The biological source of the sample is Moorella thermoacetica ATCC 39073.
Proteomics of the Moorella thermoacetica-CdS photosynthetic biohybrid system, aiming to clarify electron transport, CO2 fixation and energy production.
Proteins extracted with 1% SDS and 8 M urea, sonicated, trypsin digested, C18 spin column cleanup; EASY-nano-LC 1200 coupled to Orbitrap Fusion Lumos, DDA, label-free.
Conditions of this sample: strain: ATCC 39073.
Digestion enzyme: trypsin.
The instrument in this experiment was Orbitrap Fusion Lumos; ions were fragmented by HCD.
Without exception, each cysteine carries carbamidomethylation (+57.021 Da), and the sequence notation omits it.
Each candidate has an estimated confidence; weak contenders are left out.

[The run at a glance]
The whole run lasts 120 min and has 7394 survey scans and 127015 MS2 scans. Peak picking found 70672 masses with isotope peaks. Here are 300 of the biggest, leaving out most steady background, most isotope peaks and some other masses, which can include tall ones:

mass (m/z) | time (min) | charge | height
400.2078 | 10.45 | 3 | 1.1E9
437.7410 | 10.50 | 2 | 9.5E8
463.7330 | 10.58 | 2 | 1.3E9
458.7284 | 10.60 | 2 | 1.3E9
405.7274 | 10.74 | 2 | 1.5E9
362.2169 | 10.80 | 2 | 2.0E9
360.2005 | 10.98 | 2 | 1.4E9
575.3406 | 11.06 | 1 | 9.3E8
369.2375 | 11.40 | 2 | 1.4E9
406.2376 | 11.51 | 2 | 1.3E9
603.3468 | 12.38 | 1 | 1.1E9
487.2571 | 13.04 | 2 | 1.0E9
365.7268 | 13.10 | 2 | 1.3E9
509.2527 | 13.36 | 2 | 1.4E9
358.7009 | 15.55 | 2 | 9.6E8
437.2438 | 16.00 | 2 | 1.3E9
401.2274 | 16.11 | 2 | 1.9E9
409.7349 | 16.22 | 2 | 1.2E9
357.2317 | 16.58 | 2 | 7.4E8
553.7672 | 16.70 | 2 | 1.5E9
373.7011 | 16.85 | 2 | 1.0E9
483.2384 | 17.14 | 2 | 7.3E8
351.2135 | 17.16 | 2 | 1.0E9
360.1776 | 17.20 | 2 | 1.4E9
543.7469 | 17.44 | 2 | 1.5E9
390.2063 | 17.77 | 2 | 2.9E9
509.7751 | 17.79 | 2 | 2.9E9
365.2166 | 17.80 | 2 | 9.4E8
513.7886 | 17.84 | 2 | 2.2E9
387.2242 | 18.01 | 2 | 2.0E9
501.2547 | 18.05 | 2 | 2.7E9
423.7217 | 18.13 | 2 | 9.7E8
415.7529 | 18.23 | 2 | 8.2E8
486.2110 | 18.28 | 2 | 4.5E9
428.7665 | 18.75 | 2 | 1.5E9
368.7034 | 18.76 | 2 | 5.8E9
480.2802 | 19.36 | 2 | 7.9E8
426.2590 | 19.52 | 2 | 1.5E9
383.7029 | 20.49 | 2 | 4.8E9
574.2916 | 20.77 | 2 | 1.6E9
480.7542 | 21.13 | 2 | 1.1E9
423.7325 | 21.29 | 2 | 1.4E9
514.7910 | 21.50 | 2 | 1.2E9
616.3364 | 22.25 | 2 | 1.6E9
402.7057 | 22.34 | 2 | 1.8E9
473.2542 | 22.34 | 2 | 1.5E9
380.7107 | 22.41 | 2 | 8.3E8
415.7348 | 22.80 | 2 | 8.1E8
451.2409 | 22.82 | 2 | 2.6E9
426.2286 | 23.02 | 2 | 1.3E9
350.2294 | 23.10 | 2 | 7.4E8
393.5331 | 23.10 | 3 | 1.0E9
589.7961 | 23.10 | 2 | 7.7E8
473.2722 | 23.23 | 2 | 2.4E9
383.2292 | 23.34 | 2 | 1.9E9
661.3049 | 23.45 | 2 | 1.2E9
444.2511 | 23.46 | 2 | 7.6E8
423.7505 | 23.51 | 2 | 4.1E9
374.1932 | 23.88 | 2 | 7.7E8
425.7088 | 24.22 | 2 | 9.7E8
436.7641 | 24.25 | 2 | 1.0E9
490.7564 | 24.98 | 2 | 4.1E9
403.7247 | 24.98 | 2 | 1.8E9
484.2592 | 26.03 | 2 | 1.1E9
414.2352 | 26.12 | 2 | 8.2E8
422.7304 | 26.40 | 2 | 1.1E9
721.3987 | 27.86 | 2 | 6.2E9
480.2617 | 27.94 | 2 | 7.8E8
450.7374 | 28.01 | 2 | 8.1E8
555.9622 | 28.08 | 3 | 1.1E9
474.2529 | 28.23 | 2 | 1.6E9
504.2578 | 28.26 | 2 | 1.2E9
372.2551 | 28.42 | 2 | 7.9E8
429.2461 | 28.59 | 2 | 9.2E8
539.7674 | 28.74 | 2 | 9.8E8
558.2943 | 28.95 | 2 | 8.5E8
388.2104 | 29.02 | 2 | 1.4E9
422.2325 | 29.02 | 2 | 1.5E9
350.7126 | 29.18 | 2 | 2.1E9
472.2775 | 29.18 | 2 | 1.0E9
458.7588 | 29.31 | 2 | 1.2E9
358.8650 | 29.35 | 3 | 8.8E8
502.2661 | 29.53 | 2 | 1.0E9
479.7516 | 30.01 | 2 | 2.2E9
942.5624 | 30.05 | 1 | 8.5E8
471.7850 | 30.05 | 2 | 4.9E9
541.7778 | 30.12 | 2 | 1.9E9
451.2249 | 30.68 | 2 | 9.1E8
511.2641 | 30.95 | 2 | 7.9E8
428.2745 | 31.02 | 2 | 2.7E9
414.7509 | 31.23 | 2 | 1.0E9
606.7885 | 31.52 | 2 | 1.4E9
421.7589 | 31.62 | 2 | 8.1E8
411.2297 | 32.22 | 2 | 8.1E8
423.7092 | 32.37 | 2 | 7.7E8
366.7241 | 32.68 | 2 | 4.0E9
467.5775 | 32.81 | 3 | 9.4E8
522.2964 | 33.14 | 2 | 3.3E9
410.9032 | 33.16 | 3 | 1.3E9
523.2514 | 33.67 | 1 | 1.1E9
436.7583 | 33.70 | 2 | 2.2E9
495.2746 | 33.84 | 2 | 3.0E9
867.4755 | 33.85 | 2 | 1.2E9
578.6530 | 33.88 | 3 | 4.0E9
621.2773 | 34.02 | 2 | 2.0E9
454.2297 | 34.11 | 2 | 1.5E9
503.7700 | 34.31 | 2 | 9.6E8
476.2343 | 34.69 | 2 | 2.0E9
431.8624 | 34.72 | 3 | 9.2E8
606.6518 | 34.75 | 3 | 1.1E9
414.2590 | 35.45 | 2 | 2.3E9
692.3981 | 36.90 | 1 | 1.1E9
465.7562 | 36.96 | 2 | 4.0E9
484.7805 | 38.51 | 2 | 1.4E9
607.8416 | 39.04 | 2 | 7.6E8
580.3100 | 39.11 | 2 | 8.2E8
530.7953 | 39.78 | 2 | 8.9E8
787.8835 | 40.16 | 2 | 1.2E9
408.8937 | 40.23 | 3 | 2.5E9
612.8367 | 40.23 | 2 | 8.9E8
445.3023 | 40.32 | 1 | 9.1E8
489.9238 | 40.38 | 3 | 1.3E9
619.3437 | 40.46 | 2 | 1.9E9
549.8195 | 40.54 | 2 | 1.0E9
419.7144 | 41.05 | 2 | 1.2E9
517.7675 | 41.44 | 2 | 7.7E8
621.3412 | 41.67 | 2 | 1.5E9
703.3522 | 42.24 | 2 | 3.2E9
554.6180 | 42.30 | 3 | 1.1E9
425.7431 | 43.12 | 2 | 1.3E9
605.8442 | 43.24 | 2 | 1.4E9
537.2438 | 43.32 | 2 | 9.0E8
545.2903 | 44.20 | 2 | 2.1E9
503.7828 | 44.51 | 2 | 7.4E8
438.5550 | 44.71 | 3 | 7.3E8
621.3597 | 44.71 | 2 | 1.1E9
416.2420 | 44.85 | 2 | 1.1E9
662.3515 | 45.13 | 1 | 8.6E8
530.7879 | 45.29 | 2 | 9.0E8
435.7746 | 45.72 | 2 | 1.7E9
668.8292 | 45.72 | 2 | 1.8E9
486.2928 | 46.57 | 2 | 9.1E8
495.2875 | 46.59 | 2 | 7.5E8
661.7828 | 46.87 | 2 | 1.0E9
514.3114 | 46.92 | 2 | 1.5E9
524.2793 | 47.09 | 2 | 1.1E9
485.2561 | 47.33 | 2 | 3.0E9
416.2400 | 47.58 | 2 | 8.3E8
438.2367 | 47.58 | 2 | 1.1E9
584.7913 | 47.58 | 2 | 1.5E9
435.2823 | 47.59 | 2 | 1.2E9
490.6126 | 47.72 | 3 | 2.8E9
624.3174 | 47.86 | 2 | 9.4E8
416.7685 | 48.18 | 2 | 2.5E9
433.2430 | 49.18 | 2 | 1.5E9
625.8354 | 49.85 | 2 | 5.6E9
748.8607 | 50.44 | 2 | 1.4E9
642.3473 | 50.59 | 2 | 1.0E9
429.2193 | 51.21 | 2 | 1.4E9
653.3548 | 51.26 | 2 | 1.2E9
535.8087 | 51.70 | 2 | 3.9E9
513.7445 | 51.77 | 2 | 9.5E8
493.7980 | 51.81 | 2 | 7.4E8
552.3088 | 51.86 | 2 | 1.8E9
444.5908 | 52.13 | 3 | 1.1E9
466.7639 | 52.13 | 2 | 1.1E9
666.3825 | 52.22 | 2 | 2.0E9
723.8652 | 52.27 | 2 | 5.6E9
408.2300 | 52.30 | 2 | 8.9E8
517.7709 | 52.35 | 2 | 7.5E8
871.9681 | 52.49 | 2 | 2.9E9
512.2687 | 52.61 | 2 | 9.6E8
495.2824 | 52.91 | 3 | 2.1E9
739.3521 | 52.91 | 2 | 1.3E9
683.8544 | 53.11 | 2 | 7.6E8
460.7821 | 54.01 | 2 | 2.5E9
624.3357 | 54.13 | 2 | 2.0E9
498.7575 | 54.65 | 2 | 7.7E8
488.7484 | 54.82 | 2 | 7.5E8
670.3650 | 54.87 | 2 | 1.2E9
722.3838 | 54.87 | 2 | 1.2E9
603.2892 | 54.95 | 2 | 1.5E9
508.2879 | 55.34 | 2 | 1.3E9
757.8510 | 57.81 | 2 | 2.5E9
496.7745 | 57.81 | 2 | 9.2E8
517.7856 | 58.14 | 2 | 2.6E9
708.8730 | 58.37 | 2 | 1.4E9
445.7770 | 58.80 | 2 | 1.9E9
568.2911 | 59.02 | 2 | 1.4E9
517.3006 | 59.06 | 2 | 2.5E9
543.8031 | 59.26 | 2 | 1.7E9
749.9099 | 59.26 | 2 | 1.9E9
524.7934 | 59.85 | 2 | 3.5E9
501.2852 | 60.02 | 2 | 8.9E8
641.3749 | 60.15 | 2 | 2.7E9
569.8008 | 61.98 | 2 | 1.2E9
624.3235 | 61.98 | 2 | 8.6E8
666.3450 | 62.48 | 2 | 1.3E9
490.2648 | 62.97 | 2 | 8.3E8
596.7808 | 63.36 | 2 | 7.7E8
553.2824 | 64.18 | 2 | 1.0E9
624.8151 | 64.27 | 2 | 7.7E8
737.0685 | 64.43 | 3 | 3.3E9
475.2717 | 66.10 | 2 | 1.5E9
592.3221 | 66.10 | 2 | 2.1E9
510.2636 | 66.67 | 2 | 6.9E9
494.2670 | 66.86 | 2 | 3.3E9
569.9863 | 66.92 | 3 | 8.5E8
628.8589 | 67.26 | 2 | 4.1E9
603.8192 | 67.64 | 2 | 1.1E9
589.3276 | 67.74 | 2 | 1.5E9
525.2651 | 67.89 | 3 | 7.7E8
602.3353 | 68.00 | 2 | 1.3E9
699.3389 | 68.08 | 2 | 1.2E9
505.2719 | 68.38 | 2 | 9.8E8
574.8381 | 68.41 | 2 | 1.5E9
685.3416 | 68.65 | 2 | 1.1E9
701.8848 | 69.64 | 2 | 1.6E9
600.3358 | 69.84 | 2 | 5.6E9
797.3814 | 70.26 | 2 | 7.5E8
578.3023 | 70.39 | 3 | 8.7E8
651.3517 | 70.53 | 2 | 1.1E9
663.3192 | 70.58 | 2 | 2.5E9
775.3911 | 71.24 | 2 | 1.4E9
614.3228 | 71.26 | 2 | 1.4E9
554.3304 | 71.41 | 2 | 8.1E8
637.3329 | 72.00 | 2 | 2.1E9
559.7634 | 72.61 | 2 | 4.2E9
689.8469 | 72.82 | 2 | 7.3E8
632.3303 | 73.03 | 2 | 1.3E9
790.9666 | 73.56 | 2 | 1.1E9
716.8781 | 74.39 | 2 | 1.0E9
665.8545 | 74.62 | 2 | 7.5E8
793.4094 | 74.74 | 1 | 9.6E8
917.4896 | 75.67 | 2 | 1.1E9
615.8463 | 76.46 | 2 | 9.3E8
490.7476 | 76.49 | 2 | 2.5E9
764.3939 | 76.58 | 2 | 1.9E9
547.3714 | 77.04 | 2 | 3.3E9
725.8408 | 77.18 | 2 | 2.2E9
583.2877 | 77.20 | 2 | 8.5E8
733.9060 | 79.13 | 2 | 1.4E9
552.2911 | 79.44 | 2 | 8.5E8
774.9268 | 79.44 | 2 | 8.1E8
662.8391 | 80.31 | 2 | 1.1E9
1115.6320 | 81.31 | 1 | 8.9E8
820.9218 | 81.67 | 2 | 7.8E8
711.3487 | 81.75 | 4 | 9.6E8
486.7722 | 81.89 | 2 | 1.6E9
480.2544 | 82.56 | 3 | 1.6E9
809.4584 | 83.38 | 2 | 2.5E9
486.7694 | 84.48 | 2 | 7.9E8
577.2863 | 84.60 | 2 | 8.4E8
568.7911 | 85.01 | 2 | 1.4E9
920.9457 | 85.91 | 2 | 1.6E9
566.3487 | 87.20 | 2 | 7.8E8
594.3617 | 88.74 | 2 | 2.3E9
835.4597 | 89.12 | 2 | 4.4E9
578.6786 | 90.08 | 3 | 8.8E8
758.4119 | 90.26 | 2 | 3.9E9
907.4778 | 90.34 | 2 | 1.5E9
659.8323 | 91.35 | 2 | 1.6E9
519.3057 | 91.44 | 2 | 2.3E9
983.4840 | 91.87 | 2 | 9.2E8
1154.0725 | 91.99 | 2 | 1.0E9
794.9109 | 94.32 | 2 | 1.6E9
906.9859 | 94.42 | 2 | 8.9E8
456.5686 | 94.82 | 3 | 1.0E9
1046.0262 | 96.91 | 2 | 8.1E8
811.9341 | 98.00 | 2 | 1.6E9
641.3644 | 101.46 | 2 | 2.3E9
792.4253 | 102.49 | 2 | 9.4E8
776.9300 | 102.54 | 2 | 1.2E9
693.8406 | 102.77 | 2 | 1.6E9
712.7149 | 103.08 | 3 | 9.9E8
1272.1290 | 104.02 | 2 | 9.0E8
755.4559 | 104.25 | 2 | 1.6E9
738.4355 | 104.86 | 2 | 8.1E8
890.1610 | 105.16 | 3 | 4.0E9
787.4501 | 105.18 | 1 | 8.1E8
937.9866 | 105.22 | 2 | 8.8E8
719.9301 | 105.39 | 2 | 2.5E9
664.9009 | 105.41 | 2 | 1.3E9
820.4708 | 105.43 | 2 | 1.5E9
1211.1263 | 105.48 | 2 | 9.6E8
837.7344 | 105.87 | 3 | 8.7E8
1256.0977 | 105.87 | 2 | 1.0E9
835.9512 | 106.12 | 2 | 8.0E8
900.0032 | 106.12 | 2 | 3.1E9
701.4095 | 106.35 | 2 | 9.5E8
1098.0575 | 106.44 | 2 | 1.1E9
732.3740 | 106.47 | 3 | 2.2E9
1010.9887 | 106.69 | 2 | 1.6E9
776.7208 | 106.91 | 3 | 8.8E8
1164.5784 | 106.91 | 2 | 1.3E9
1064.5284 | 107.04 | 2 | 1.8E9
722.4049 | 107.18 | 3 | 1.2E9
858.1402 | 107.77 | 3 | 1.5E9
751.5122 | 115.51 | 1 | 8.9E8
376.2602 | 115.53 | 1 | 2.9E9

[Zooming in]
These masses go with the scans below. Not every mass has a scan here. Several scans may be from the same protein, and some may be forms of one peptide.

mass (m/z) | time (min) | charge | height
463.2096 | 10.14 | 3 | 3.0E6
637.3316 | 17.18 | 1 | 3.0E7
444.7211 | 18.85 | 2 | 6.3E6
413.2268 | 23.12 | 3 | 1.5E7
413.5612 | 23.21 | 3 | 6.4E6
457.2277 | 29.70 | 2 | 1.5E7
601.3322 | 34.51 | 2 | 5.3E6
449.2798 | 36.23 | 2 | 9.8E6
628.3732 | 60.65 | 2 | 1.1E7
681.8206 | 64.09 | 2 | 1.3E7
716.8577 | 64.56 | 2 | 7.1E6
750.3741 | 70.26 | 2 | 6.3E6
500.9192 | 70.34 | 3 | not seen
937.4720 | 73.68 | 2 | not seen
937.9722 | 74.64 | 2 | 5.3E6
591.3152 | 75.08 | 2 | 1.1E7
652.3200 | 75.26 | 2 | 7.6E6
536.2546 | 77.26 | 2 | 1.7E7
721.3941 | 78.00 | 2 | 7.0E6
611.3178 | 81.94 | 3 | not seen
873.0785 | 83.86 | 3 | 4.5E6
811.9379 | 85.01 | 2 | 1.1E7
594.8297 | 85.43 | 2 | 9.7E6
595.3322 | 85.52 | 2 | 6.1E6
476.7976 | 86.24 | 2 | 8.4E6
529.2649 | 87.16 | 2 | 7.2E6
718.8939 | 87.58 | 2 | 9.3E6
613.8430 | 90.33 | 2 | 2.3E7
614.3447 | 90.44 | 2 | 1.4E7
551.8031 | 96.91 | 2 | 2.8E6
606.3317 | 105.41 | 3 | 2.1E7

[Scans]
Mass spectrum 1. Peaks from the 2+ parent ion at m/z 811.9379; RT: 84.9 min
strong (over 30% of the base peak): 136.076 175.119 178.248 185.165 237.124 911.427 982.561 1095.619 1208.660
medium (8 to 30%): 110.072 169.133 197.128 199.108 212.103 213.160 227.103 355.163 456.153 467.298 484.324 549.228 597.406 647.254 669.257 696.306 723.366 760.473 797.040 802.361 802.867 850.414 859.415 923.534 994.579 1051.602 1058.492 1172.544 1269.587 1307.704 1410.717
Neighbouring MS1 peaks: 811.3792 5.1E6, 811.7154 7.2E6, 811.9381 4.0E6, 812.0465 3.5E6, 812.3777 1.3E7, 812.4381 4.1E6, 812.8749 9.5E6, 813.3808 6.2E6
Likeliest peptide: LVSDPEPTTYFILK
Probability: 60%
Source protein: Glycosyltransferase subfamily 4-like N-terminal domain-containing protein (Moth_0664, Q2RKP9), if the peptide is right
Peak identities: 982.56 = y8, 1208.66 = y10, 1410.72 = y12, 213.16 = b2, 185.17 = a2, 723.37 = internal-PTTYFI, 136.08 = immonium Y

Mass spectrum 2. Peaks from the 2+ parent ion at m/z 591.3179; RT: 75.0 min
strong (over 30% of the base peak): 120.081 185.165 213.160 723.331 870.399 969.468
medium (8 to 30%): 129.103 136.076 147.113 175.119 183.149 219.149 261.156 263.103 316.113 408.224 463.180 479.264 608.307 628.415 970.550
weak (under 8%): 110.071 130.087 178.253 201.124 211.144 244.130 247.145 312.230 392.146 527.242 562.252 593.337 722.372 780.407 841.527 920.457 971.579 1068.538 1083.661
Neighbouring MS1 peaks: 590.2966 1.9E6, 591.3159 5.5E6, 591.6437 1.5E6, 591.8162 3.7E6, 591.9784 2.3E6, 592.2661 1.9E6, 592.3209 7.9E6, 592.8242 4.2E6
Likeliest peptide: LVVFDEAFNK
Probability: 90%
Source protein: Chromosome segregation ATPases-like protein (Moth_0490, Q2RL69)
Peak identities: 147.11 = y1, 261.16 = y2, 408.22 = y3, 479.26 = y4, 608.31 = y5, 723.33 = y6, 870.40 = y7, 969.47 = y8, 1068.54 = y9, 213.16 = b2, 312.23 = b3, 129.10 = y1-H2O, 130.09 = y1-NH3, 244.13 = y2-NH3, 185.17 = a2, 219.15 = internal-VF-CO, 247.15 = internal-VF, 263.10 = internal-FD, 316.11 = internal-DEA, 392.15 = internal-FDE, 463.18 = internal-FDEA, 120.08 = immonium F

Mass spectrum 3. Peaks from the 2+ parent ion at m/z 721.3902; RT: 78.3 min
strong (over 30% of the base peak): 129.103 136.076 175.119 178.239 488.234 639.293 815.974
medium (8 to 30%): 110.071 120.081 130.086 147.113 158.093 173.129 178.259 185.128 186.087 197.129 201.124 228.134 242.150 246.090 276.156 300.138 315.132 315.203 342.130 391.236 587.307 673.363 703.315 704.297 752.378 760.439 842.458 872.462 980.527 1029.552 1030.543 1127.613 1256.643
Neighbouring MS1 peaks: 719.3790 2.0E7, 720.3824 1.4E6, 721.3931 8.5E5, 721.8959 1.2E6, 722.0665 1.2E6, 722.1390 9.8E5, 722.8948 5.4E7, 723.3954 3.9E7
Likeliest peptide: MNLQLIAAVPDEK
Probability: 99%
Source protein: Chromosome segregation ATPases-like protein (Moth_0490, Q2RL69)
Peak identities: 147.11 = y1, 276.16 = y2, 488.23 = y4, 587.31 = y5, 842.46 = y8, 246.09 = b2, 129.10 = y1-H2O, 130.09 = y1-NH3

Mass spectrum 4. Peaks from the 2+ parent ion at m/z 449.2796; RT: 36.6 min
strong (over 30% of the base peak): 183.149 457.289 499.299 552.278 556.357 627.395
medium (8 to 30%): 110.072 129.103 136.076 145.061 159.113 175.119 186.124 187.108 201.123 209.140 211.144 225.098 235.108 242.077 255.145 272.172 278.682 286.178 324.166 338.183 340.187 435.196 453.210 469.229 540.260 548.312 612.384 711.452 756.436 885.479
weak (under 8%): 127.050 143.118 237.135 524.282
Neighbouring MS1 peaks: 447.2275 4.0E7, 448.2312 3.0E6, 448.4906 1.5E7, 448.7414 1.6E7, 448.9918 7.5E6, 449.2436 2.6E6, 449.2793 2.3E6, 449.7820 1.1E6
Likeliest peptide: SVVLPVAGR
Probability: 90%
Source protein: Glycosyltransferase subfamily 4-like N-terminal domain-containing protein (Moth_0664, Q2RKP9)
Peak identities: 175.12 = y1, 499.30 = y5, 612.38 = y6, 711.45 = y7, 187.11 = b2, 286.18 = b3, 159.11 = a2

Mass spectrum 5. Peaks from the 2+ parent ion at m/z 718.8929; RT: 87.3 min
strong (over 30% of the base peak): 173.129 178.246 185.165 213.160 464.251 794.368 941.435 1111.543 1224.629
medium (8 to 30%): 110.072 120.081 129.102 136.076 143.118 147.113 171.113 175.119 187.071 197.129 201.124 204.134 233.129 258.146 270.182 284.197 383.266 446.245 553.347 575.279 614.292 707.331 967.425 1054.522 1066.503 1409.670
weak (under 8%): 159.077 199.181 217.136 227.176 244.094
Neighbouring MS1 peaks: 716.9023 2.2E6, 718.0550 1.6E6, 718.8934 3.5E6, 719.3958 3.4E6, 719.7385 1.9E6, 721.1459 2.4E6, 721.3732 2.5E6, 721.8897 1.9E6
Likeliest peptide: VILGLFSNEPYGK
Probability: 99%
Source protein: Glycosyltransferase subfamily 4-like N-terminal domain-containing protein (Moth_0664, Q2RKP9)
Peak identities: 147.11 = y1, 204.13 = y2, 464.25 = y4, 707.33 = y6, 794.37 = y7, 941.44 = y8, 1054.52 = y9, 1111.54 = y10, 1224.63 = y11, 213.16 = b2, 383.27 = b4, 129.10 = y1-H2O, 575.28 = y5-H2O, 185.17 = a2, 143.12 = internal-LG-CO, 171.11 = internal-LG, 199.18 = internal-IL-CO, 227.18 = internal-IL, 244.09 = internal-NE, 284.20 = internal-ILG, 120.08 = immonium F, 136.08 = immonium Y

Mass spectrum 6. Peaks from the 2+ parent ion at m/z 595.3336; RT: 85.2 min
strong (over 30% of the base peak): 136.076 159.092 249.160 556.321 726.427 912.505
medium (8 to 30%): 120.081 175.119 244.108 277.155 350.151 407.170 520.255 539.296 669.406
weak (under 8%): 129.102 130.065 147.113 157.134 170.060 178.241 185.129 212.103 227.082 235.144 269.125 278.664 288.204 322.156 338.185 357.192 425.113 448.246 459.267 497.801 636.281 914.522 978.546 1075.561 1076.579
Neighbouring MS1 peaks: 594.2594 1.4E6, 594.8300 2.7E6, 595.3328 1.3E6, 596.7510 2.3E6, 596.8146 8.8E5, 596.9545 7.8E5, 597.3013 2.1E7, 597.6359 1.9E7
Likeliest peptide: IYWGLPGNLR at M+1
Probability: 99%
Source protein: Glycosyltransferase subfamily 4-like N-terminal domain-containing protein (Moth_0664, Q2RKP9)
Peak identities: 175.12 = y1, 288.20 = y2, 459.27 = y4, 556.32 = y5, 278.66 = y5^2+, 669.41 = y6, 726.43 = y7, 912.51 = y8, 1075.56 = y9, 277.16 = b2, 520.26 = b4, 539.30 = y5-NH3, 448.25 = y8-NH3^2+, 249.16 = a2, 244.11 = internal-WG, 269.13 = internal-PGN, 322.16 = internal-YW-CO, 350.15 = internal-YW, 357.19 = internal-WGL, 407.17 = internal-YWG, 136.08 = immonium Y, 159.09 = immonium W

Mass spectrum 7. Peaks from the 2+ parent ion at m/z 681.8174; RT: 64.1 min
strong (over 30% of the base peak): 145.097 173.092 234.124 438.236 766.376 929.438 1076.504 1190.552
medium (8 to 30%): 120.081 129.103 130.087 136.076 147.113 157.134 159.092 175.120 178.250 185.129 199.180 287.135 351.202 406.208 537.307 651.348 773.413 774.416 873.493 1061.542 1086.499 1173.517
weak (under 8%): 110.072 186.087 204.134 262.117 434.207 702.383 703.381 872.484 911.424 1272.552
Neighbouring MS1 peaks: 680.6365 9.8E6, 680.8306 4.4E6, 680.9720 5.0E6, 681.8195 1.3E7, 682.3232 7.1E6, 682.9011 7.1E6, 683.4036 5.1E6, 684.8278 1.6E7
Likeliest peptide: TANFYDNVSGFK
Probability: 99%
Source protein: Glycosyltransferase subfamily 4-like N-terminal domain-containing protein (Moth_0664, Q2RKP9)
Peak identities: 147.11 = y1, 351.20 = y3, 438.24 = y4, 537.31 = y5, 651.35 = y6, 766.38 = y7, 929.44 = y8, 1076.50 = y9, 1190.55 = y10, 173.09 = b2, 287.14 = b3, 434.21 = b4, 129.10 = y1-H2O, 130.09 = y1-NH3, 911.42 = y8-H2O, 1173.52 = y10-NH3, 145.10 = a2, 406.21 = a4, 186.09 = internal-AN, 234.12 = internal-NF-CO, 262.12 = internal-NF, 120.08 = immonium F, 136.08 = immonium Y

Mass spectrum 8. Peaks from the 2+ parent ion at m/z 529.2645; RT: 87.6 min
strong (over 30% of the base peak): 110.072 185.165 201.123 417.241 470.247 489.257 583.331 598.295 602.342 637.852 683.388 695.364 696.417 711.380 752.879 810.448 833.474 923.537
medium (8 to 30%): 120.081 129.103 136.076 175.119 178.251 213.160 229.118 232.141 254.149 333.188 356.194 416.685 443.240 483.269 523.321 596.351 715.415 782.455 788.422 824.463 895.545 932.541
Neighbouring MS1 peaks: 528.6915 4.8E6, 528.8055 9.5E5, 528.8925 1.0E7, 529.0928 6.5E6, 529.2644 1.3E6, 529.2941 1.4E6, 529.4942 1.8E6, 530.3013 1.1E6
Likeliest peptide: DGPWLWAGR
Probability: 90%
Source protein: Glycosyltransferase subfamily 4-like N-terminal domain-containing protein (Moth_0664, Q2RKP9)
Peak identities: 175.12 = y1, 232.14 = y2, 489.26 = y4, 602.34 = y5, 788.42 = y6, 443.24 = y7^2+
Probably mixed in: VLDTRPQLVIDDGGDLVHLLHTGR (5+, m/z 528.69): 213.16 = b2, 333.19 = y3, 470.25 = y4, 583.33 = y5, 696.42 = y6, 810.45 = b7, 833.47 = y7, 923.54 = b8, 932.54 = y8

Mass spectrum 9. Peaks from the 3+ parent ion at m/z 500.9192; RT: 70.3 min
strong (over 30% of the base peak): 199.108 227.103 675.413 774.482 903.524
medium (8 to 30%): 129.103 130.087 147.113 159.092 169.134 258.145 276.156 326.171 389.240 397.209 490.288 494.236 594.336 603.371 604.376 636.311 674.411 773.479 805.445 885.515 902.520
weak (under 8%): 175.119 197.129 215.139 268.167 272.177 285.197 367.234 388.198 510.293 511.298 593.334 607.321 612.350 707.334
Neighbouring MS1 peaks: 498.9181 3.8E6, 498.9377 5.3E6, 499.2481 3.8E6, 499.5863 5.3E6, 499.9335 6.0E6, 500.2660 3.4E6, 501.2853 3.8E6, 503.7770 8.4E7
Likeliest peptide: HIQDIWASTSWR at M+1
Probability: 75%
Source protein: Glycosyltransferase subfamily 4-like N-terminal domain-containing protein (Moth_0664, Q2RKP9), if the peptide is right
Peak identities: 175.12 = y1, 636.31 = y5, 494.24 = b4, 607.32 = b5, 388.20 = b6-H2O^2+, 159.09 = immonium W

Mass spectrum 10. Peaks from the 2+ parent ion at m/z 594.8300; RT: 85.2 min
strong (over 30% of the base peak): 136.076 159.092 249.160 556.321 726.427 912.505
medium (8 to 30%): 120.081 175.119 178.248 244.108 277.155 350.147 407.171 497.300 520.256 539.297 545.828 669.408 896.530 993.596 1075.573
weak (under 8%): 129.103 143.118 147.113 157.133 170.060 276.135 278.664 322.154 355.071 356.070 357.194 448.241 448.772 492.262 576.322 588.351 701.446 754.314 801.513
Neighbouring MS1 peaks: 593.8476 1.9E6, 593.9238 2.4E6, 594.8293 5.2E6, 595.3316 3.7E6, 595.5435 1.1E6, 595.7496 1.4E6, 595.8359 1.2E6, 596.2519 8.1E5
Likeliest peptide: IYWGLPGNLR
Probability: 99%
Source protein: Glycosyltransferase subfamily 4-like N-terminal domain-containing protein (Moth_0664, Q2RKP9)
Peak identities: 175.12 = y1, 556.32 = y5, 278.66 = y5^2+, 669.41 = y6, 726.43 = y7, 912.51 = y8, 1075.57 = y9, 277.16 = b2, 520.26 = b4, 539.30 = y5-NH3, 448.24 = y8-NH3^2+, 249.16 = a2, 492.26 = a4, 244.11 = internal-WG, 357.19 = internal-WGL, 407.17 = internal-YWG, 136.08 = immonium Y, 159.09 = immonium W

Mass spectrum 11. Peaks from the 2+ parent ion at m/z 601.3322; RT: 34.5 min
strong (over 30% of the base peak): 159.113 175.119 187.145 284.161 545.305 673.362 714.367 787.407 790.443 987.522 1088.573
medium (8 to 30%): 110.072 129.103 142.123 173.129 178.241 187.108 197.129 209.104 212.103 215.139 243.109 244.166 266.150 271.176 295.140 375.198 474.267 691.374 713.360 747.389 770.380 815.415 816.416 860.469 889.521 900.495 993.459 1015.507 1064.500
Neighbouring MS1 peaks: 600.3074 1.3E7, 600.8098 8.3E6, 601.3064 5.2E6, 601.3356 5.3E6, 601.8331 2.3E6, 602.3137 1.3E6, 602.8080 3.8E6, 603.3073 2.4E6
Likeliest peptide: ITSLNQAVAER
Probability: 99%
Source protein: Glycosyltransferase subfamily 4-like N-terminal domain-containing protein (Moth_0664, Q2RKP9)
Peak identities: 175.12 = y1, 375.20 = y3, 474.27 = y4, 545.31 = y5, 673.36 = y6, 787.41 = y7, 900.50 = y8, 987.52 = y9, 1088.57 = y10, 215.14 = b2, 770.38 = y7-NH3, 197.13 = b2-H2O, 284.16 = b3-H2O, 187.15 = a2, 243.11 = internal-NQ

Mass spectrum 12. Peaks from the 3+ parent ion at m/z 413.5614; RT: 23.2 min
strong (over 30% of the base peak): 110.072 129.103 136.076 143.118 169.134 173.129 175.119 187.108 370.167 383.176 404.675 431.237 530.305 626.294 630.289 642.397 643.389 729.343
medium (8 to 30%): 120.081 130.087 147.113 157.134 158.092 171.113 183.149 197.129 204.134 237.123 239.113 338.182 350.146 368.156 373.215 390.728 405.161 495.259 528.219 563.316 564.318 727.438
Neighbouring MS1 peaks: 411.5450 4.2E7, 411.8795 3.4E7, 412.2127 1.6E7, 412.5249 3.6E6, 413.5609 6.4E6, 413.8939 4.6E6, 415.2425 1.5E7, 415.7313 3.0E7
Likeliest peptide: GGLETHIVGQAR at M+1
Probability: 90%
Source protein: Glycosyltransferase subfamily 4-like N-terminal domain-containing protein (Moth_0664, Q2RKP9)
Peak identities: 175.12 = y1, 431.24 = y4, 530.31 = y5, 643.39 = y6, 390.73 = y7^2+, 158.09 = y1-NH3, 350.15 = internal-ETH-H2O, 368.16 = internal-ETH, 110.07 = immonium H

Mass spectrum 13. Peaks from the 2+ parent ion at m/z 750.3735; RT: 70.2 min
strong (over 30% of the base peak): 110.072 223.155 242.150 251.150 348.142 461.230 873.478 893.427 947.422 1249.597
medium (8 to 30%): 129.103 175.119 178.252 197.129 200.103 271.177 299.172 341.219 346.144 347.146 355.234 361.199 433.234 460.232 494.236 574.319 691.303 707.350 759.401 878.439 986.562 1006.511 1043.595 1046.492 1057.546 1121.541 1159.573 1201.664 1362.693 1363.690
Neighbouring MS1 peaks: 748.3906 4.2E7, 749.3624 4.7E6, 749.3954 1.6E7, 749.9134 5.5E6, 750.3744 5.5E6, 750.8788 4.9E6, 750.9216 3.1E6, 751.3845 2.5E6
Likeliest peptide: HIQDIWASTSWR
Probability: 99%
Source protein: Glycosyltransferase subfamily 4-like N-terminal domain-containing protein (Moth_0664, Q2RKP9)
Peak identities: 175.12 = y1, 361.20 = y2, 707.35 = y6, 893.43 = y7, 1006.51 = y8, 1121.54 = y9, 1249.60 = y10, 1362.69 = y11, 251.15 = b2, 494.24 = b4, 223.16 = a2, 110.07 = immonium H, 1363.69 = y11 isotope
Probably mixed in: AAVVLVGAQWGDEGK (2+, m/z 750.40): 242.15 = b3, 341.22 = b4, 691.30 = y6, 947.42 = y9, 1046.49 = y10, 1159.57 = y11

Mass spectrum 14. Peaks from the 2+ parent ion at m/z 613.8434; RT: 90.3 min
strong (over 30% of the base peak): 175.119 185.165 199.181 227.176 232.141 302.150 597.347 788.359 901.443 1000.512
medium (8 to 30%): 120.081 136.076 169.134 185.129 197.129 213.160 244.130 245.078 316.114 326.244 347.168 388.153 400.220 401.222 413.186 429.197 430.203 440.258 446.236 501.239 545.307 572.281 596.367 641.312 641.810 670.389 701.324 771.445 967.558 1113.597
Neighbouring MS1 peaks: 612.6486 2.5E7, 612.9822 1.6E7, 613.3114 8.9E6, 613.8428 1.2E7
Likeliest peptide: ILVISEYFSR
Probability: 99%
Source protein: Glycosyltransferase subfamily 4-like N-terminal domain-containing protein (Moth_0664, Q2RKP9)
Peak identities: 175.12 = y1, 572.28 = y4, 701.32 = y5, 788.36 = y6, 901.44 = y7, 1000.51 = y8, 1113.60 = y9, 227.18 = b2, 326.24 = b3, 199.18 = a2, 185.17 = internal-LV-CO, 213.16 = internal-LV, 120.08 = immonium F, 136.08 = immonium Y

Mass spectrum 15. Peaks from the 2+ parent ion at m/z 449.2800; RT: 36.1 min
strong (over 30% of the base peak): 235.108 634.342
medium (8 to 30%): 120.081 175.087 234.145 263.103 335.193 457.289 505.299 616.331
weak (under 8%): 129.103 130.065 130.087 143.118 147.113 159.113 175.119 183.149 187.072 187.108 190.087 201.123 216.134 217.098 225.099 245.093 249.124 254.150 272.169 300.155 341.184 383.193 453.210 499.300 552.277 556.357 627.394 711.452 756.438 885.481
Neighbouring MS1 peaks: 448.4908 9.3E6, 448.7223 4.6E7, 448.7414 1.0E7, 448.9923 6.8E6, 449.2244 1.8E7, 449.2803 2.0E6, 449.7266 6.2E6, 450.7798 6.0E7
Same precursor as scan 4. The peaks in common include that scan's b2, y1, y5 and y7.
Likeliest peptide: SVVLPVAGR
Probability: 90%
Source protein: Glycosyltransferase subfamily 4-like N-terminal domain-containing protein (Moth_0664, Q2RKP9)
Peak identities: 175.12 = y1, 499.30 = y5, 711.45 = y7, 187.11 = b2, 159.11 = a2

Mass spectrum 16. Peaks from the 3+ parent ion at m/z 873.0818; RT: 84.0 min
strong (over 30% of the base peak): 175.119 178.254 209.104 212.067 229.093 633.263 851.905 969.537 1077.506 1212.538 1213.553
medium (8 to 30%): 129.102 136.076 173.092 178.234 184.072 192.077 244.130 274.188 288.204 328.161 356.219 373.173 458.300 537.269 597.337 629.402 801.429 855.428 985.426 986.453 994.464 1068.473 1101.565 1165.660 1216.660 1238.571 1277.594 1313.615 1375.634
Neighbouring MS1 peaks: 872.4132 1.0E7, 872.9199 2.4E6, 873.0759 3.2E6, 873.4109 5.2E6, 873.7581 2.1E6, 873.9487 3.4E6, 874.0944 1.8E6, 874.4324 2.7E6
Likeliest peptide: NNVGLMANQEGIHGLSWEEFQDK at M+1
Probability: 90%
Source protein: Glycosyltransferase subfamily 4-like N-terminal domain-containing protein (Moth_0664, Q2RKP9)
Peak identities: 537.27 = y4, 1068.47 = y8, 1238.57 = y10, 1375.63 = y11, 994.46 = y17^2+, 229.09 = b2, 328.16 = b3, 129.10 = y1-H2O, 244.13 = y2-H2O, 373.17 = y3-NH3, 212.07 = b2-NH3

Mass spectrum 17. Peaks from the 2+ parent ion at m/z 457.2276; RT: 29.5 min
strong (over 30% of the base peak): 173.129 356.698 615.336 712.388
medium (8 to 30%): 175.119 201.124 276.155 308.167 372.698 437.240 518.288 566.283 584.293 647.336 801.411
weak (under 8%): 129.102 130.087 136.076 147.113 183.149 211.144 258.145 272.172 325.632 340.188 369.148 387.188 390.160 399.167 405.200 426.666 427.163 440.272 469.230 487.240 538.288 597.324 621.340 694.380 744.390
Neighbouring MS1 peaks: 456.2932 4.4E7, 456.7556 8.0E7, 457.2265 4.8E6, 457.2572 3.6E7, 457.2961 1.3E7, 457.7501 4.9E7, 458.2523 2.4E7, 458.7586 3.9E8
Likeliest peptide: YETTMLR
Probability: 90%
Source protein: Glycosyltransferase subfamily 4-like N-terminal domain-containing protein (Moth_0664, Q2RKP9)
Peak identities: 175.12 = y1, 621.34 = y5, 136.08 = immonium Y

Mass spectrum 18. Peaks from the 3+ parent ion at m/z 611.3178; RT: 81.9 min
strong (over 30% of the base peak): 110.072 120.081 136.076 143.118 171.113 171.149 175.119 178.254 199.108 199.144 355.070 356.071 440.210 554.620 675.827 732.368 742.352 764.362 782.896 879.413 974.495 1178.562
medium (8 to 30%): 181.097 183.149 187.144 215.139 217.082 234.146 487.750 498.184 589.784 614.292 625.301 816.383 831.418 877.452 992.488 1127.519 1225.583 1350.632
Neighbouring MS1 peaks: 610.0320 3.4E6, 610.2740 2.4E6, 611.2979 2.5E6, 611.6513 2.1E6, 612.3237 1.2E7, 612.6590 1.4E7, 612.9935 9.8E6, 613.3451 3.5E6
Likeliest peptide: GLPTITADALHQEFYR
Probability: 99%
Source protein: Glycosyltransferase subfamily 4-like N-terminal domain-containing protein (Moth_0664, Q2RKP9)
Peak identities: 175.12 = y1, 614.29 = y4, 742.35 = y5, 879.41 = y6, 440.21 = y6^2+, 992.49 = y7, 1178.56 = y9, 589.78 = y9^2+, 625.30 = y10^2+, 675.83 = y11^2+, 732.37 = y12^2+, 782.90 = y13^2+, 831.42 = y14^2+, 171.11 = b2, 974.50 = y7-H2O, 487.75 = y7-H2O^2+, 143.12 = a2, 181.10 = internal-PT-H2O, 187.14 = internal-TI-CO, 199.11 = internal-PT, 215.14 = internal-TI, 110.07 = immonium H, 120.08 = immonium F, 136.08 = immonium Y

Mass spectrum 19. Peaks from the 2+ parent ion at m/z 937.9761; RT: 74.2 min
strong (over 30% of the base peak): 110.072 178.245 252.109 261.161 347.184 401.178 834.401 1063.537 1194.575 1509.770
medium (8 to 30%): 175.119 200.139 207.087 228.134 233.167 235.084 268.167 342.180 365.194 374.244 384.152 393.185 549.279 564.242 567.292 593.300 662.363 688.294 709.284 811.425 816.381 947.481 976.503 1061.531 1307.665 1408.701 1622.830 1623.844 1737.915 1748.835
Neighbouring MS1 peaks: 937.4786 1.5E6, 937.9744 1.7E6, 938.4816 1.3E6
Likeliest peptide: HNITTIMPAYAGIAGMGR at M+1
Probability: 90%
Source protein: Glycosyltransferase subfamily 4-like N-terminal domain-containing protein (Moth_0664, Q2RKP9)
Peak identities: 175.12 = y1, 1063.54 = y11, 1194.58 = y12, 1307.67 = y13, 1408.70 = y14, 1509.77 = y15, 1622.83 = y16, 252.11 = b2, 365.19 = b3, 567.29 = b5, 811.43 = b7, 235.08 = b2-NH3, 347.18 = b3-H2O, 549.28 = b5-H2O, 662.36 = b6-H2O, 200.14 = internal-NI-CO, 228.13 = internal-NI, 110.07 = immonium H, 1623.84 = y16 isotope

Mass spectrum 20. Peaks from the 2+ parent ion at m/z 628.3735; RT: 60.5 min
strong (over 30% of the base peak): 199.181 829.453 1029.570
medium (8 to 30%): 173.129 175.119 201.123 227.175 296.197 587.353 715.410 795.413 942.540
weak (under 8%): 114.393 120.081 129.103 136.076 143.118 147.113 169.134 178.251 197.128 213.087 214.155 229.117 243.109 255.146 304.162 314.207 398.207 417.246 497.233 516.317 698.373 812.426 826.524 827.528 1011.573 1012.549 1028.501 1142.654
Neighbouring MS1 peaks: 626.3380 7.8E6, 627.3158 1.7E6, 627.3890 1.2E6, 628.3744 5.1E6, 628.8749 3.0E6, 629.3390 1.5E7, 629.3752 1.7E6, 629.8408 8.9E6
Likeliest peptide: IISLNQAVIER
Probability: 99%
Source protein: Glycosyltransferase subfamily 4-like N-terminal domain-containing protein (Moth_0664, Q2RKP9)
Peak identities: 175.12 = y1, 304.16 = y2, 417.25 = y3, 516.32 = y4, 587.35 = y5, 715.41 = y6, 829.45 = y7, 942.54 = y8, 1029.57 = y9, 1142.65 = y10, 227.18 = b2, 314.21 = b3, 812.43 = y7-NH3, 1012.55 = y9-NH3, 296.20 = b3-H2O, 199.18 = a2, 173.13 = internal-IS-CO, 201.12 = internal-IS, 243.11 = internal-NQ

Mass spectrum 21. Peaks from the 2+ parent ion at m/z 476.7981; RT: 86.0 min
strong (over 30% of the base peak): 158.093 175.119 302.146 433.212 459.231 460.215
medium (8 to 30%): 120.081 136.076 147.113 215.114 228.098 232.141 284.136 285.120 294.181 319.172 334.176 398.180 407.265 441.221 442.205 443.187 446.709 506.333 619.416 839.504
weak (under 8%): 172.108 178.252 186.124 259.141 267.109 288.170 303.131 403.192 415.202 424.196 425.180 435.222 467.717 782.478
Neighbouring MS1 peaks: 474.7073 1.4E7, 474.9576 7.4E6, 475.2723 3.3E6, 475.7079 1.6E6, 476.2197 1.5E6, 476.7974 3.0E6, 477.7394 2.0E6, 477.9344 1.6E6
Likeliest peptide: LGYLVIFK
Probability: 99%
Source protein: Glycosyltransferase subfamily 4-like N-terminal domain-containing protein (Moth_0664, Q2RKP9)
Peak identities: 147.11 = y1, 294.18 = y2, 407.27 = y3, 506.33 = y4, 619.42 = y5, 782.48 = y6, 839.50 = y7, 334.18 = b3, 120.08 = immonium F, 136.08 = immonium Y

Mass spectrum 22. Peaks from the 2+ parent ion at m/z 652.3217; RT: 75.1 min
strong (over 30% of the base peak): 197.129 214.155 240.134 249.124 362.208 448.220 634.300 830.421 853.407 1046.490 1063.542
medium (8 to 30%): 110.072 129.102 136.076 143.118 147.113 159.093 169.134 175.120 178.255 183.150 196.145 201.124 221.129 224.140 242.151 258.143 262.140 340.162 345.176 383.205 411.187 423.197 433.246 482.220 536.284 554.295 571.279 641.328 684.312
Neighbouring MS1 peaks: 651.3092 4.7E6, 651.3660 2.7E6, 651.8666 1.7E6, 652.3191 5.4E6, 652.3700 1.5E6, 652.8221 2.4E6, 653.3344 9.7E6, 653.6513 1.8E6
Likeliest peptide: GSISEPVWWDK
Probability: 99%
Source protein: Glycosyltransferase subfamily 4-like N-terminal domain-containing protein (Moth_0664, Q2RKP9)
Peak identities: 147.11 = y1, 262.14 = y2, 448.22 = y3, 634.30 = y4, 830.42 = y6, 1046.49 = y8, 258.14 = b3, 345.18 = b4, 571.28 = b6, 129.10 = y1-H2O, 240.13 = b3-H2O, 383.21 = internal-PVW, 684.31 = internal-PVWWD, 159.09 = immonium W

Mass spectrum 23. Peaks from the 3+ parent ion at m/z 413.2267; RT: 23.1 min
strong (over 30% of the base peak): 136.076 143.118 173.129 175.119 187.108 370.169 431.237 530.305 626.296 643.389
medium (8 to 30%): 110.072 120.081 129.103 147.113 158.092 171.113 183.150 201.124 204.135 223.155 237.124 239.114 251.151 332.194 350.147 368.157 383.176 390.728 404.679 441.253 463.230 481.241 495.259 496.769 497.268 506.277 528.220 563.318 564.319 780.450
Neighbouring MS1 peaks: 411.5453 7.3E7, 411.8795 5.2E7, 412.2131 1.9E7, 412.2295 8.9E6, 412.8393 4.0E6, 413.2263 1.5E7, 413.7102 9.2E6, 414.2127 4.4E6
Likeliest peptide: GGLETHIVGQAR
Probability: 99%
Source protein: Glycosyltransferase subfamily 4-like N-terminal domain-containing protein (Moth_0664, Q2RKP9)
Peak identities: 175.12 = y1, 431.24 = y4, 530.31 = y5, 643.39 = y6, 780.45 = y7, 390.73 = y7^2+, 441.25 = y8^2+, 158.09 = y1-NH3, 350.15 = internal-ETH-H2O, 368.16 = internal-ETH, 481.24 = internal-LETH, 110.07 = immonium H

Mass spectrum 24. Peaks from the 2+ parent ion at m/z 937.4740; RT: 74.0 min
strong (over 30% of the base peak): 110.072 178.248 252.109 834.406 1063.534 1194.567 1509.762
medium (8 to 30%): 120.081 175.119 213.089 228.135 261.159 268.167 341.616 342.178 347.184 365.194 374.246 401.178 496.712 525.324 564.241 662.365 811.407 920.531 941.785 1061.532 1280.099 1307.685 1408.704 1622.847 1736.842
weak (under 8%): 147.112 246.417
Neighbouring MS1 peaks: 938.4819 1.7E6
Likeliest peptide: HNITTIMPAYAGIAGMGR
Probability: 90%
Source protein: Glycosyltransferase subfamily 4-like N-terminal domain-containing protein (Moth_0664, Q2RKP9)
Peak identities: 175.12 = y1, 1063.53 = y11, 1194.57 = y12, 1307.69 = y13, 1408.70 = y14, 1509.76 = y15, 1622.85 = y16, 252.11 = b2, 365.19 = b3, 811.41 = b7, 347.18 = b3-H2O, 662.37 = b6-H2O, 228.14 = internal-NI, 110.07 = immonium H

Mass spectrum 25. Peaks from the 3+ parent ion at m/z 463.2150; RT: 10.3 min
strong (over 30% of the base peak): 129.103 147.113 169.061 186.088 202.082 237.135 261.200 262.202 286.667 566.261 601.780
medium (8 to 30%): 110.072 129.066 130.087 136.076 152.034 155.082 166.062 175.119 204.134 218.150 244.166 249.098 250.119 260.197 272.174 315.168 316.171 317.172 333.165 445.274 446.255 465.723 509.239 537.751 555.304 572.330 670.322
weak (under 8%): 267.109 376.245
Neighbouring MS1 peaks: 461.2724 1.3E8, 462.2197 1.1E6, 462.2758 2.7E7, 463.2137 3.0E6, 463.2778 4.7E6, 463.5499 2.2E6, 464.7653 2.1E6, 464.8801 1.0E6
Likeliest peptide: GQAGGSGGEDSGRPR
Probability: 99%
Source protein: Chromosome segregation ATPases-like protein (Moth_0490, Q2RL69)
Peak identities: 175.12 = y1, 272.17 = y2, 572.33 = y5, 286.67 = y5^2+, 465.72 = y9^2+, 509.24 = y10^2+, 537.75 = y11^2+, 566.26 = y12^2+, 601.78 = y13^2+, 186.09 = b2, 555.30 = y5-NH3, 670.32 = y6-NH3, 169.06 = b2-NH3, 202.08 = internal-GGS

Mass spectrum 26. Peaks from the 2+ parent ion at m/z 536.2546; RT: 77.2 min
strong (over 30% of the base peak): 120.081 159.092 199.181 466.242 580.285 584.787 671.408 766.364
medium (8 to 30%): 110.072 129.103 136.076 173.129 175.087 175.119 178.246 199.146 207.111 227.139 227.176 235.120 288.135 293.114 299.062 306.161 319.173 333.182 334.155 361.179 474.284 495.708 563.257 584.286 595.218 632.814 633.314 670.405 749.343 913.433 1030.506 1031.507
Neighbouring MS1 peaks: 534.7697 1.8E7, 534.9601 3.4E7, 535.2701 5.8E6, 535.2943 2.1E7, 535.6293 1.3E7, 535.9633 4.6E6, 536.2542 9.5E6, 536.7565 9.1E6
Likeliest peptide: ASFWNFSGR
Probability: 99%
Source protein: Glycosyltransferase subfamily 4-like N-terminal domain-containing protein (Moth_0664, Q2RKP9)
Peak identities: 175.12 = y1, 319.17 = y3, 466.24 = y4, 580.29 = y5, 766.36 = y6, 913.43 = y7, 563.26 = y5-NH3, 749.34 = y6-NH3, 288.14 = b3-H2O, 306.16 = internal-FW-CO, 334.16 = internal-FW, 120.08 = immonium F, 159.09 = immonium W

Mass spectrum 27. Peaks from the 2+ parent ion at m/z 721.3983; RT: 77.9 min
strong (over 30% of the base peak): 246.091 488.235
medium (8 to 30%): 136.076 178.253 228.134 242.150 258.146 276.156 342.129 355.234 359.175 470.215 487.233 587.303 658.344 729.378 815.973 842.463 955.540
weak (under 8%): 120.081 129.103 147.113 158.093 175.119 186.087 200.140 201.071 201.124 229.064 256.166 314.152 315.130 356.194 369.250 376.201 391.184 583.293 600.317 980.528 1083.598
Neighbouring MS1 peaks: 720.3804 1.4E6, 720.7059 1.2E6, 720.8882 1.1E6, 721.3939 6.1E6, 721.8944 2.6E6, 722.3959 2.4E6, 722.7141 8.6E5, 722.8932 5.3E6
The same precursor as scan 3 and at about the same time. Recurring here: that scan's b2, y1, y2, y4, y5 and y8.
Likeliest peptide: MNLQLIAAVPDEK
Probability: 90%
Source protein: Chromosome segregation ATPases-like protein (Moth_0490, Q2RL69)
Peak identities: 147.11 = y1, 276.16 = y2, 391.18 = y3, 488.24 = y4, 587.30 = y5, 658.34 = y6, 729.38 = y7, 842.46 = y8, 955.54 = y9, 1083.60 = y10, 246.09 = b2, 359.18 = b3, 487.23 = b4, 600.32 = b5, 129.10 = y1-H2O, 258.15 = y2-H2O, 229.06 = b2-NH3, 583.29 = b5-NH3, 200.14 = internal-NL-CO, 228.13 = internal-NL, 242.15 = internal-LQ, 256.17 = internal-IAA, 342.13 = internal-PDE, 355.23 = internal-LQL, 356.19 = internal-NLQ, 369.25 = internal-LIAA

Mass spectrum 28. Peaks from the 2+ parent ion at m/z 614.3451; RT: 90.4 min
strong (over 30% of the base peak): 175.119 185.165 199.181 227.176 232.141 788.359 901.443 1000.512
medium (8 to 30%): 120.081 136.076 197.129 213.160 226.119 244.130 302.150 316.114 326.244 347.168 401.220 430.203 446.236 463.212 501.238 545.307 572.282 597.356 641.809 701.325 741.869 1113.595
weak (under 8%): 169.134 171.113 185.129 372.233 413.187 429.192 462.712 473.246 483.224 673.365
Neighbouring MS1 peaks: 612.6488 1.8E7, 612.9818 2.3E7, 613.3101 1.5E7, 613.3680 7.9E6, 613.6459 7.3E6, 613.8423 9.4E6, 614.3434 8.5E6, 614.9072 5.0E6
Likeliest peptide: ILVISEYFSR at M+1
Probability: 99%
Source protein: Glycosyltransferase subfamily 4-like N-terminal domain-containing protein (Moth_0664, Q2RKP9)
Peak identities: 175.12 = y1, 572.28 = y4, 701.33 = y5, 788.36 = y6, 901.44 = y7, 1000.51 = y8, 1113.60 = y9, 227.18 = b2, 326.24 = b3, 199.18 = a2, 185.17 = internal-LV-CO, 213.16 = internal-LV, 120.08 = immonium F, 136.08 = immonium Y

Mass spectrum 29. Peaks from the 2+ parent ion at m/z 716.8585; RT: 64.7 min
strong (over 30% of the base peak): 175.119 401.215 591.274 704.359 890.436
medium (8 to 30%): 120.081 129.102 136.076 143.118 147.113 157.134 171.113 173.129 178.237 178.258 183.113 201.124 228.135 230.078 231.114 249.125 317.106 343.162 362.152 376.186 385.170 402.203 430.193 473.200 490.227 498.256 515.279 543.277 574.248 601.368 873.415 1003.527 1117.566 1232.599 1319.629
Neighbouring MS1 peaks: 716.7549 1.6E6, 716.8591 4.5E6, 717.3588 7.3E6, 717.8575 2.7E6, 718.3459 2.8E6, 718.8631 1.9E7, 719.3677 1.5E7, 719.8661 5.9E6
Likeliest peptide: ISDNLWLTNNDK
Probability: 99%
Source protein: Glycosyltransferase subfamily 4-like N-terminal domain-containing protein (Moth_0664, Q2RKP9)
Peak identities: 147.11 = y1, 376.19 = y3, 490.23 = y4, 591.27 = y5, 704.36 = y6, 890.44 = y7, 1003.53 = y8, 1117.57 = y9, 1232.60 = y10, 1319.63 = y11, 201.12 = b2, 430.19 = b4, 543.28 = b5, 129.10 = y1-H2O, 473.20 = y4-NH3, 574.25 = y5-NH3, 873.42 = y7-NH3, 183.11 = b2-H2O, 173.13 = a2, 402.20 = a4, 228.14 = internal-NL, 230.08 = internal-DN, 343.16 = internal-DNL

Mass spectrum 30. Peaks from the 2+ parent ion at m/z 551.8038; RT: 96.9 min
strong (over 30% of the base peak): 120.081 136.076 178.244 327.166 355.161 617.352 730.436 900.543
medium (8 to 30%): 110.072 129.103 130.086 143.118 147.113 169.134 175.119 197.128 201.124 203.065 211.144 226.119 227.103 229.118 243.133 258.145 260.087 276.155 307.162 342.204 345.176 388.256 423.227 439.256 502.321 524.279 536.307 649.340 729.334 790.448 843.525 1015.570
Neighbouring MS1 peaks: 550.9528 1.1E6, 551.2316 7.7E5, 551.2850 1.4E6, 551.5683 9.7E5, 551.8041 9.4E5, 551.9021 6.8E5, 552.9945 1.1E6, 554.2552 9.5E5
Likeliest peptide: SN[Deamidated]GLLDLIEK
Probability: 99%
Source protein: Glycosyltransferase subfamily 4-like N-terminal domain-containing protein (Moth_0664, Q2RKP9)
Peak identities: 147.11 = y1, 276.16 = y2, 502.32 = y4, 617.35 = y5, 730.44 = y6, 843.53 = y7, 900.54 = y8, 1015.57 = y9, 203.07 = b2, 260.09 = b3, 129.10 = y1-H2O, 130.09 = y1-NH3, 258.15 = y2-H2O, 355.16 = b4-H2O, 201.12 = internal-LD-CO, 229.12 = internal-LD, 243.13 = internal-IE, 342.20 = internal-LLD

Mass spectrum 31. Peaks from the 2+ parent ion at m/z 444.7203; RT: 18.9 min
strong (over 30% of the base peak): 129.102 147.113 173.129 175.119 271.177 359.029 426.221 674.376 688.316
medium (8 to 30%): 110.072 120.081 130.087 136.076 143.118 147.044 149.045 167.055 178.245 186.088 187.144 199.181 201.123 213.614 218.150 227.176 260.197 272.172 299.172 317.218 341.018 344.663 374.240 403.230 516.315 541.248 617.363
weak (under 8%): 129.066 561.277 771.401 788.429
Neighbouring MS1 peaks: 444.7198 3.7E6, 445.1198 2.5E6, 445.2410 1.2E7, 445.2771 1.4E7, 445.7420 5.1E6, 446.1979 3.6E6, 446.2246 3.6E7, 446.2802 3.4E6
Likeliest peptide: unidentified

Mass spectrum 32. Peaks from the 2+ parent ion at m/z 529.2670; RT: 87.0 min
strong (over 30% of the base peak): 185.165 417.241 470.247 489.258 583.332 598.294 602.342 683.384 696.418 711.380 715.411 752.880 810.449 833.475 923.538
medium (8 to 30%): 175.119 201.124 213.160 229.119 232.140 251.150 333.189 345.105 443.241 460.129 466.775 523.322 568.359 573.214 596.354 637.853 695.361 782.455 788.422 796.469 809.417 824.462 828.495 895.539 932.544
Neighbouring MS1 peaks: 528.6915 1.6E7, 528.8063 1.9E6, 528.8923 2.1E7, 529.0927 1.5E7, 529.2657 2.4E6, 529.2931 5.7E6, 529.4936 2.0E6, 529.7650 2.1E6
Same precursor as scan 8. Recurring here: scan 8's y1, y2, y4, y5, y6 and y7^2+.
Likeliest peptide: DGPWLWAGR
Probability: 90%
Source protein: Glycosyltransferase subfamily 4-like N-terminal domain-containing protein (Moth_0664, Q2RKP9)
Peak identities: 175.12 = y1, 232.14 = y2, 489.26 = y4, 602.34 = y5, 788.42 = y6, 443.24 = y7^2+
Probably mixed in: VLDTRPQLVIDDGGDLVHLLHTGR (5+, m/z 528.69): 213.16 = b2, 333.19 = y3, 470.25 = y4, 583.33 = y5, 696.42 = y6, 810.45 = b7, 833.48 = y7, 923.54 = b8, 932.54 = y8

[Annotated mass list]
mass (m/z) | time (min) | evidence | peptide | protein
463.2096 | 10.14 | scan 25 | GQAGGSGGEDSGRPR | Chromosome segregation ATPases-like protein (Q2RL69)
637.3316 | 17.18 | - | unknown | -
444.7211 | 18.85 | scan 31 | unknown | -
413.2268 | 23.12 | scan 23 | GGLETHIVGQAR | Glycosyltransferase subfamily 4-like N-terminal domain-containing protein (Q2RKP9)
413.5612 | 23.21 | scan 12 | GGLETHIVGQAR at M+1 | Glycosyltransferase subfamily 4-like N-terminal domain-containing protein (Q2RKP9)
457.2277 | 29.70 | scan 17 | YETTMLR | Glycosyltransferase subfamily 4-like N-terminal domain-containing protein (Q2RKP9)
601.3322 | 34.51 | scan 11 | ITSLNQAVAER | Glycosyltransferase subfamily 4-like N-terminal domain-containing protein (Q2RKP9)
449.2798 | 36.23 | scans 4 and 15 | SVVLPVAGR | Glycosyltransferase subfamily 4-like N-terminal domain-containing protein (Q2RKP9)
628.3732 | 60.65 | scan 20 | IISLNQAVIER | Glycosyltransferase subfamily 4-like N-terminal domain-containing protein (Q2RKP9)
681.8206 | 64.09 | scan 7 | TANFYDNVSGFK | Glycosyltransferase subfamily 4-like N-terminal domain-containing protein (Q2RKP9)
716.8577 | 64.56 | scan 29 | ISDNLWLTNNDK | Glycosyltransferase subfamily 4-like N-terminal domain-containing protein (Q2RKP9)
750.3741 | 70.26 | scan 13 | HIQDIWASTSWR | Glycosyltransferase subfamily 4-like N-terminal domain-containing protein (Q2RKP9)
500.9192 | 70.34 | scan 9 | HIQDIWASTSWR at M+1 (uncertain) | Glycosyltransferase subfamily 4-like N-terminal domain-containing protein (Q2RKP9), if the peptide is right
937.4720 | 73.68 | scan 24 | HNITTIMPAYAGIAGMGR | Glycosyltransferase subfamily 4-like N-terminal domain-containing protein (Q2RKP9)
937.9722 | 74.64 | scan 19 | HNITTIMPAYAGIAGMGR at M+1 | Glycosyltransferase subfamily 4-like N-terminal domain-containing protein (Q2RKP9)
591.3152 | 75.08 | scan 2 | LVVFDEAFNK | Chromosome segregation ATPases-like protein (Q2RL69)
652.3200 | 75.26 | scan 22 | GSISEPVWWDK | Glycosyltransferase subfamily 4-like N-terminal domain-containing protein (Q2RKP9)
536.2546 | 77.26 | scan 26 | ASFWNFSGR | Glycosyltransferase subfamily 4-like N-terminal domain-containing protein (Q2RKP9)
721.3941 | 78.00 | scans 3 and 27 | MNLQLIAAVPDEK | Chromosome segregation ATPases-like protein (Q2RL69)
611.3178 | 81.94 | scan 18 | GLPTITADALHQEFYR | Glycosyltransferase subfamily 4-like N-terminal domain-containing protein (Q2RKP9)
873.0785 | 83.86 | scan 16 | NNVGLMANQEGIHGLSWEEFQDK at M+1 | Glycosyltransferase subfamily 4-like N-terminal domain-containing protein (Q2RKP9)
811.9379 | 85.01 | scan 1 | LVSDPEPTTYFILK (uncertain) | Glycosyltransferase subfamily 4-like N-terminal domain-containing protein (Q2RKP9), if the peptide is right
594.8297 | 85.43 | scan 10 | IYWGLPGNLR | Glycosyltransferase subfamily 4-like N-terminal domain-containing protein (Q2RKP9)
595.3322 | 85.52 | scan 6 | IYWGLPGNLR at M+1 | Glycosyltransferase subfamily 4-like N-terminal domain-containing protein (Q2RKP9)
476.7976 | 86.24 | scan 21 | LGYLVIFK | Glycosyltransferase subfamily 4-like N-terminal domain-containing protein (Q2RKP9)
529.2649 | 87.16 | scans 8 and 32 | DGPWLWAGR | Glycosyltransferase subfamily 4-like N-terminal domain-containing protein (Q2RKP9)
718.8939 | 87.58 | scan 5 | VILGLFSNEPYGK | Glycosyltransferase subfamily 4-like N-terminal domain-containing protein (Q2RKP9)
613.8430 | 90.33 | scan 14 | ILVISEYFSR | Glycosyltransferase subfamily 4-like N-terminal domain-containing protein (Q2RKP9)
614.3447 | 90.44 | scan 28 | ILVISEYFSR at M+1 | Glycosyltransferase subfamily 4-like N-terminal domain-containing protein (Q2RKP9)
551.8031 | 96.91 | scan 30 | SN[Deamidated]GLLDLIEK | Glycosyltransferase subfamily 4-like N-terminal domain-containing protein (Q2RKP9)
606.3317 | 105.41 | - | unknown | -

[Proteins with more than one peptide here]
- Scans 2, 3, 25 and 27: 3 peptides of Chromosome segregation ATPases-like protein (Moth_0490, Q2RL69). These scans cover residues 1023-1032, 1048-1060 and 1166-1180 of its 1207 residues.
- Scans 4, 5, 6, 7, 8, 10, 11, 12, 13, 14, 15, 16, 17, 18, 19, 20, 21, 22, 23, 24, 26, 28, 29, 30 and 32: 19 peptides of Glycosyltransferase subfamily 4-like N-terminal domain-containing protein (Moth_0664, Q2RKP9). These scans cover residues 8-29, 137-145, 185-193, 199-208, 250-267, 299-323, 376-386, 391-403, 427-433, 450-460, 464-474, 484-495, 521-530, 550-572, 611-630 and 632-643 of its 942 residues. Scans 1 and 9 may belong here too.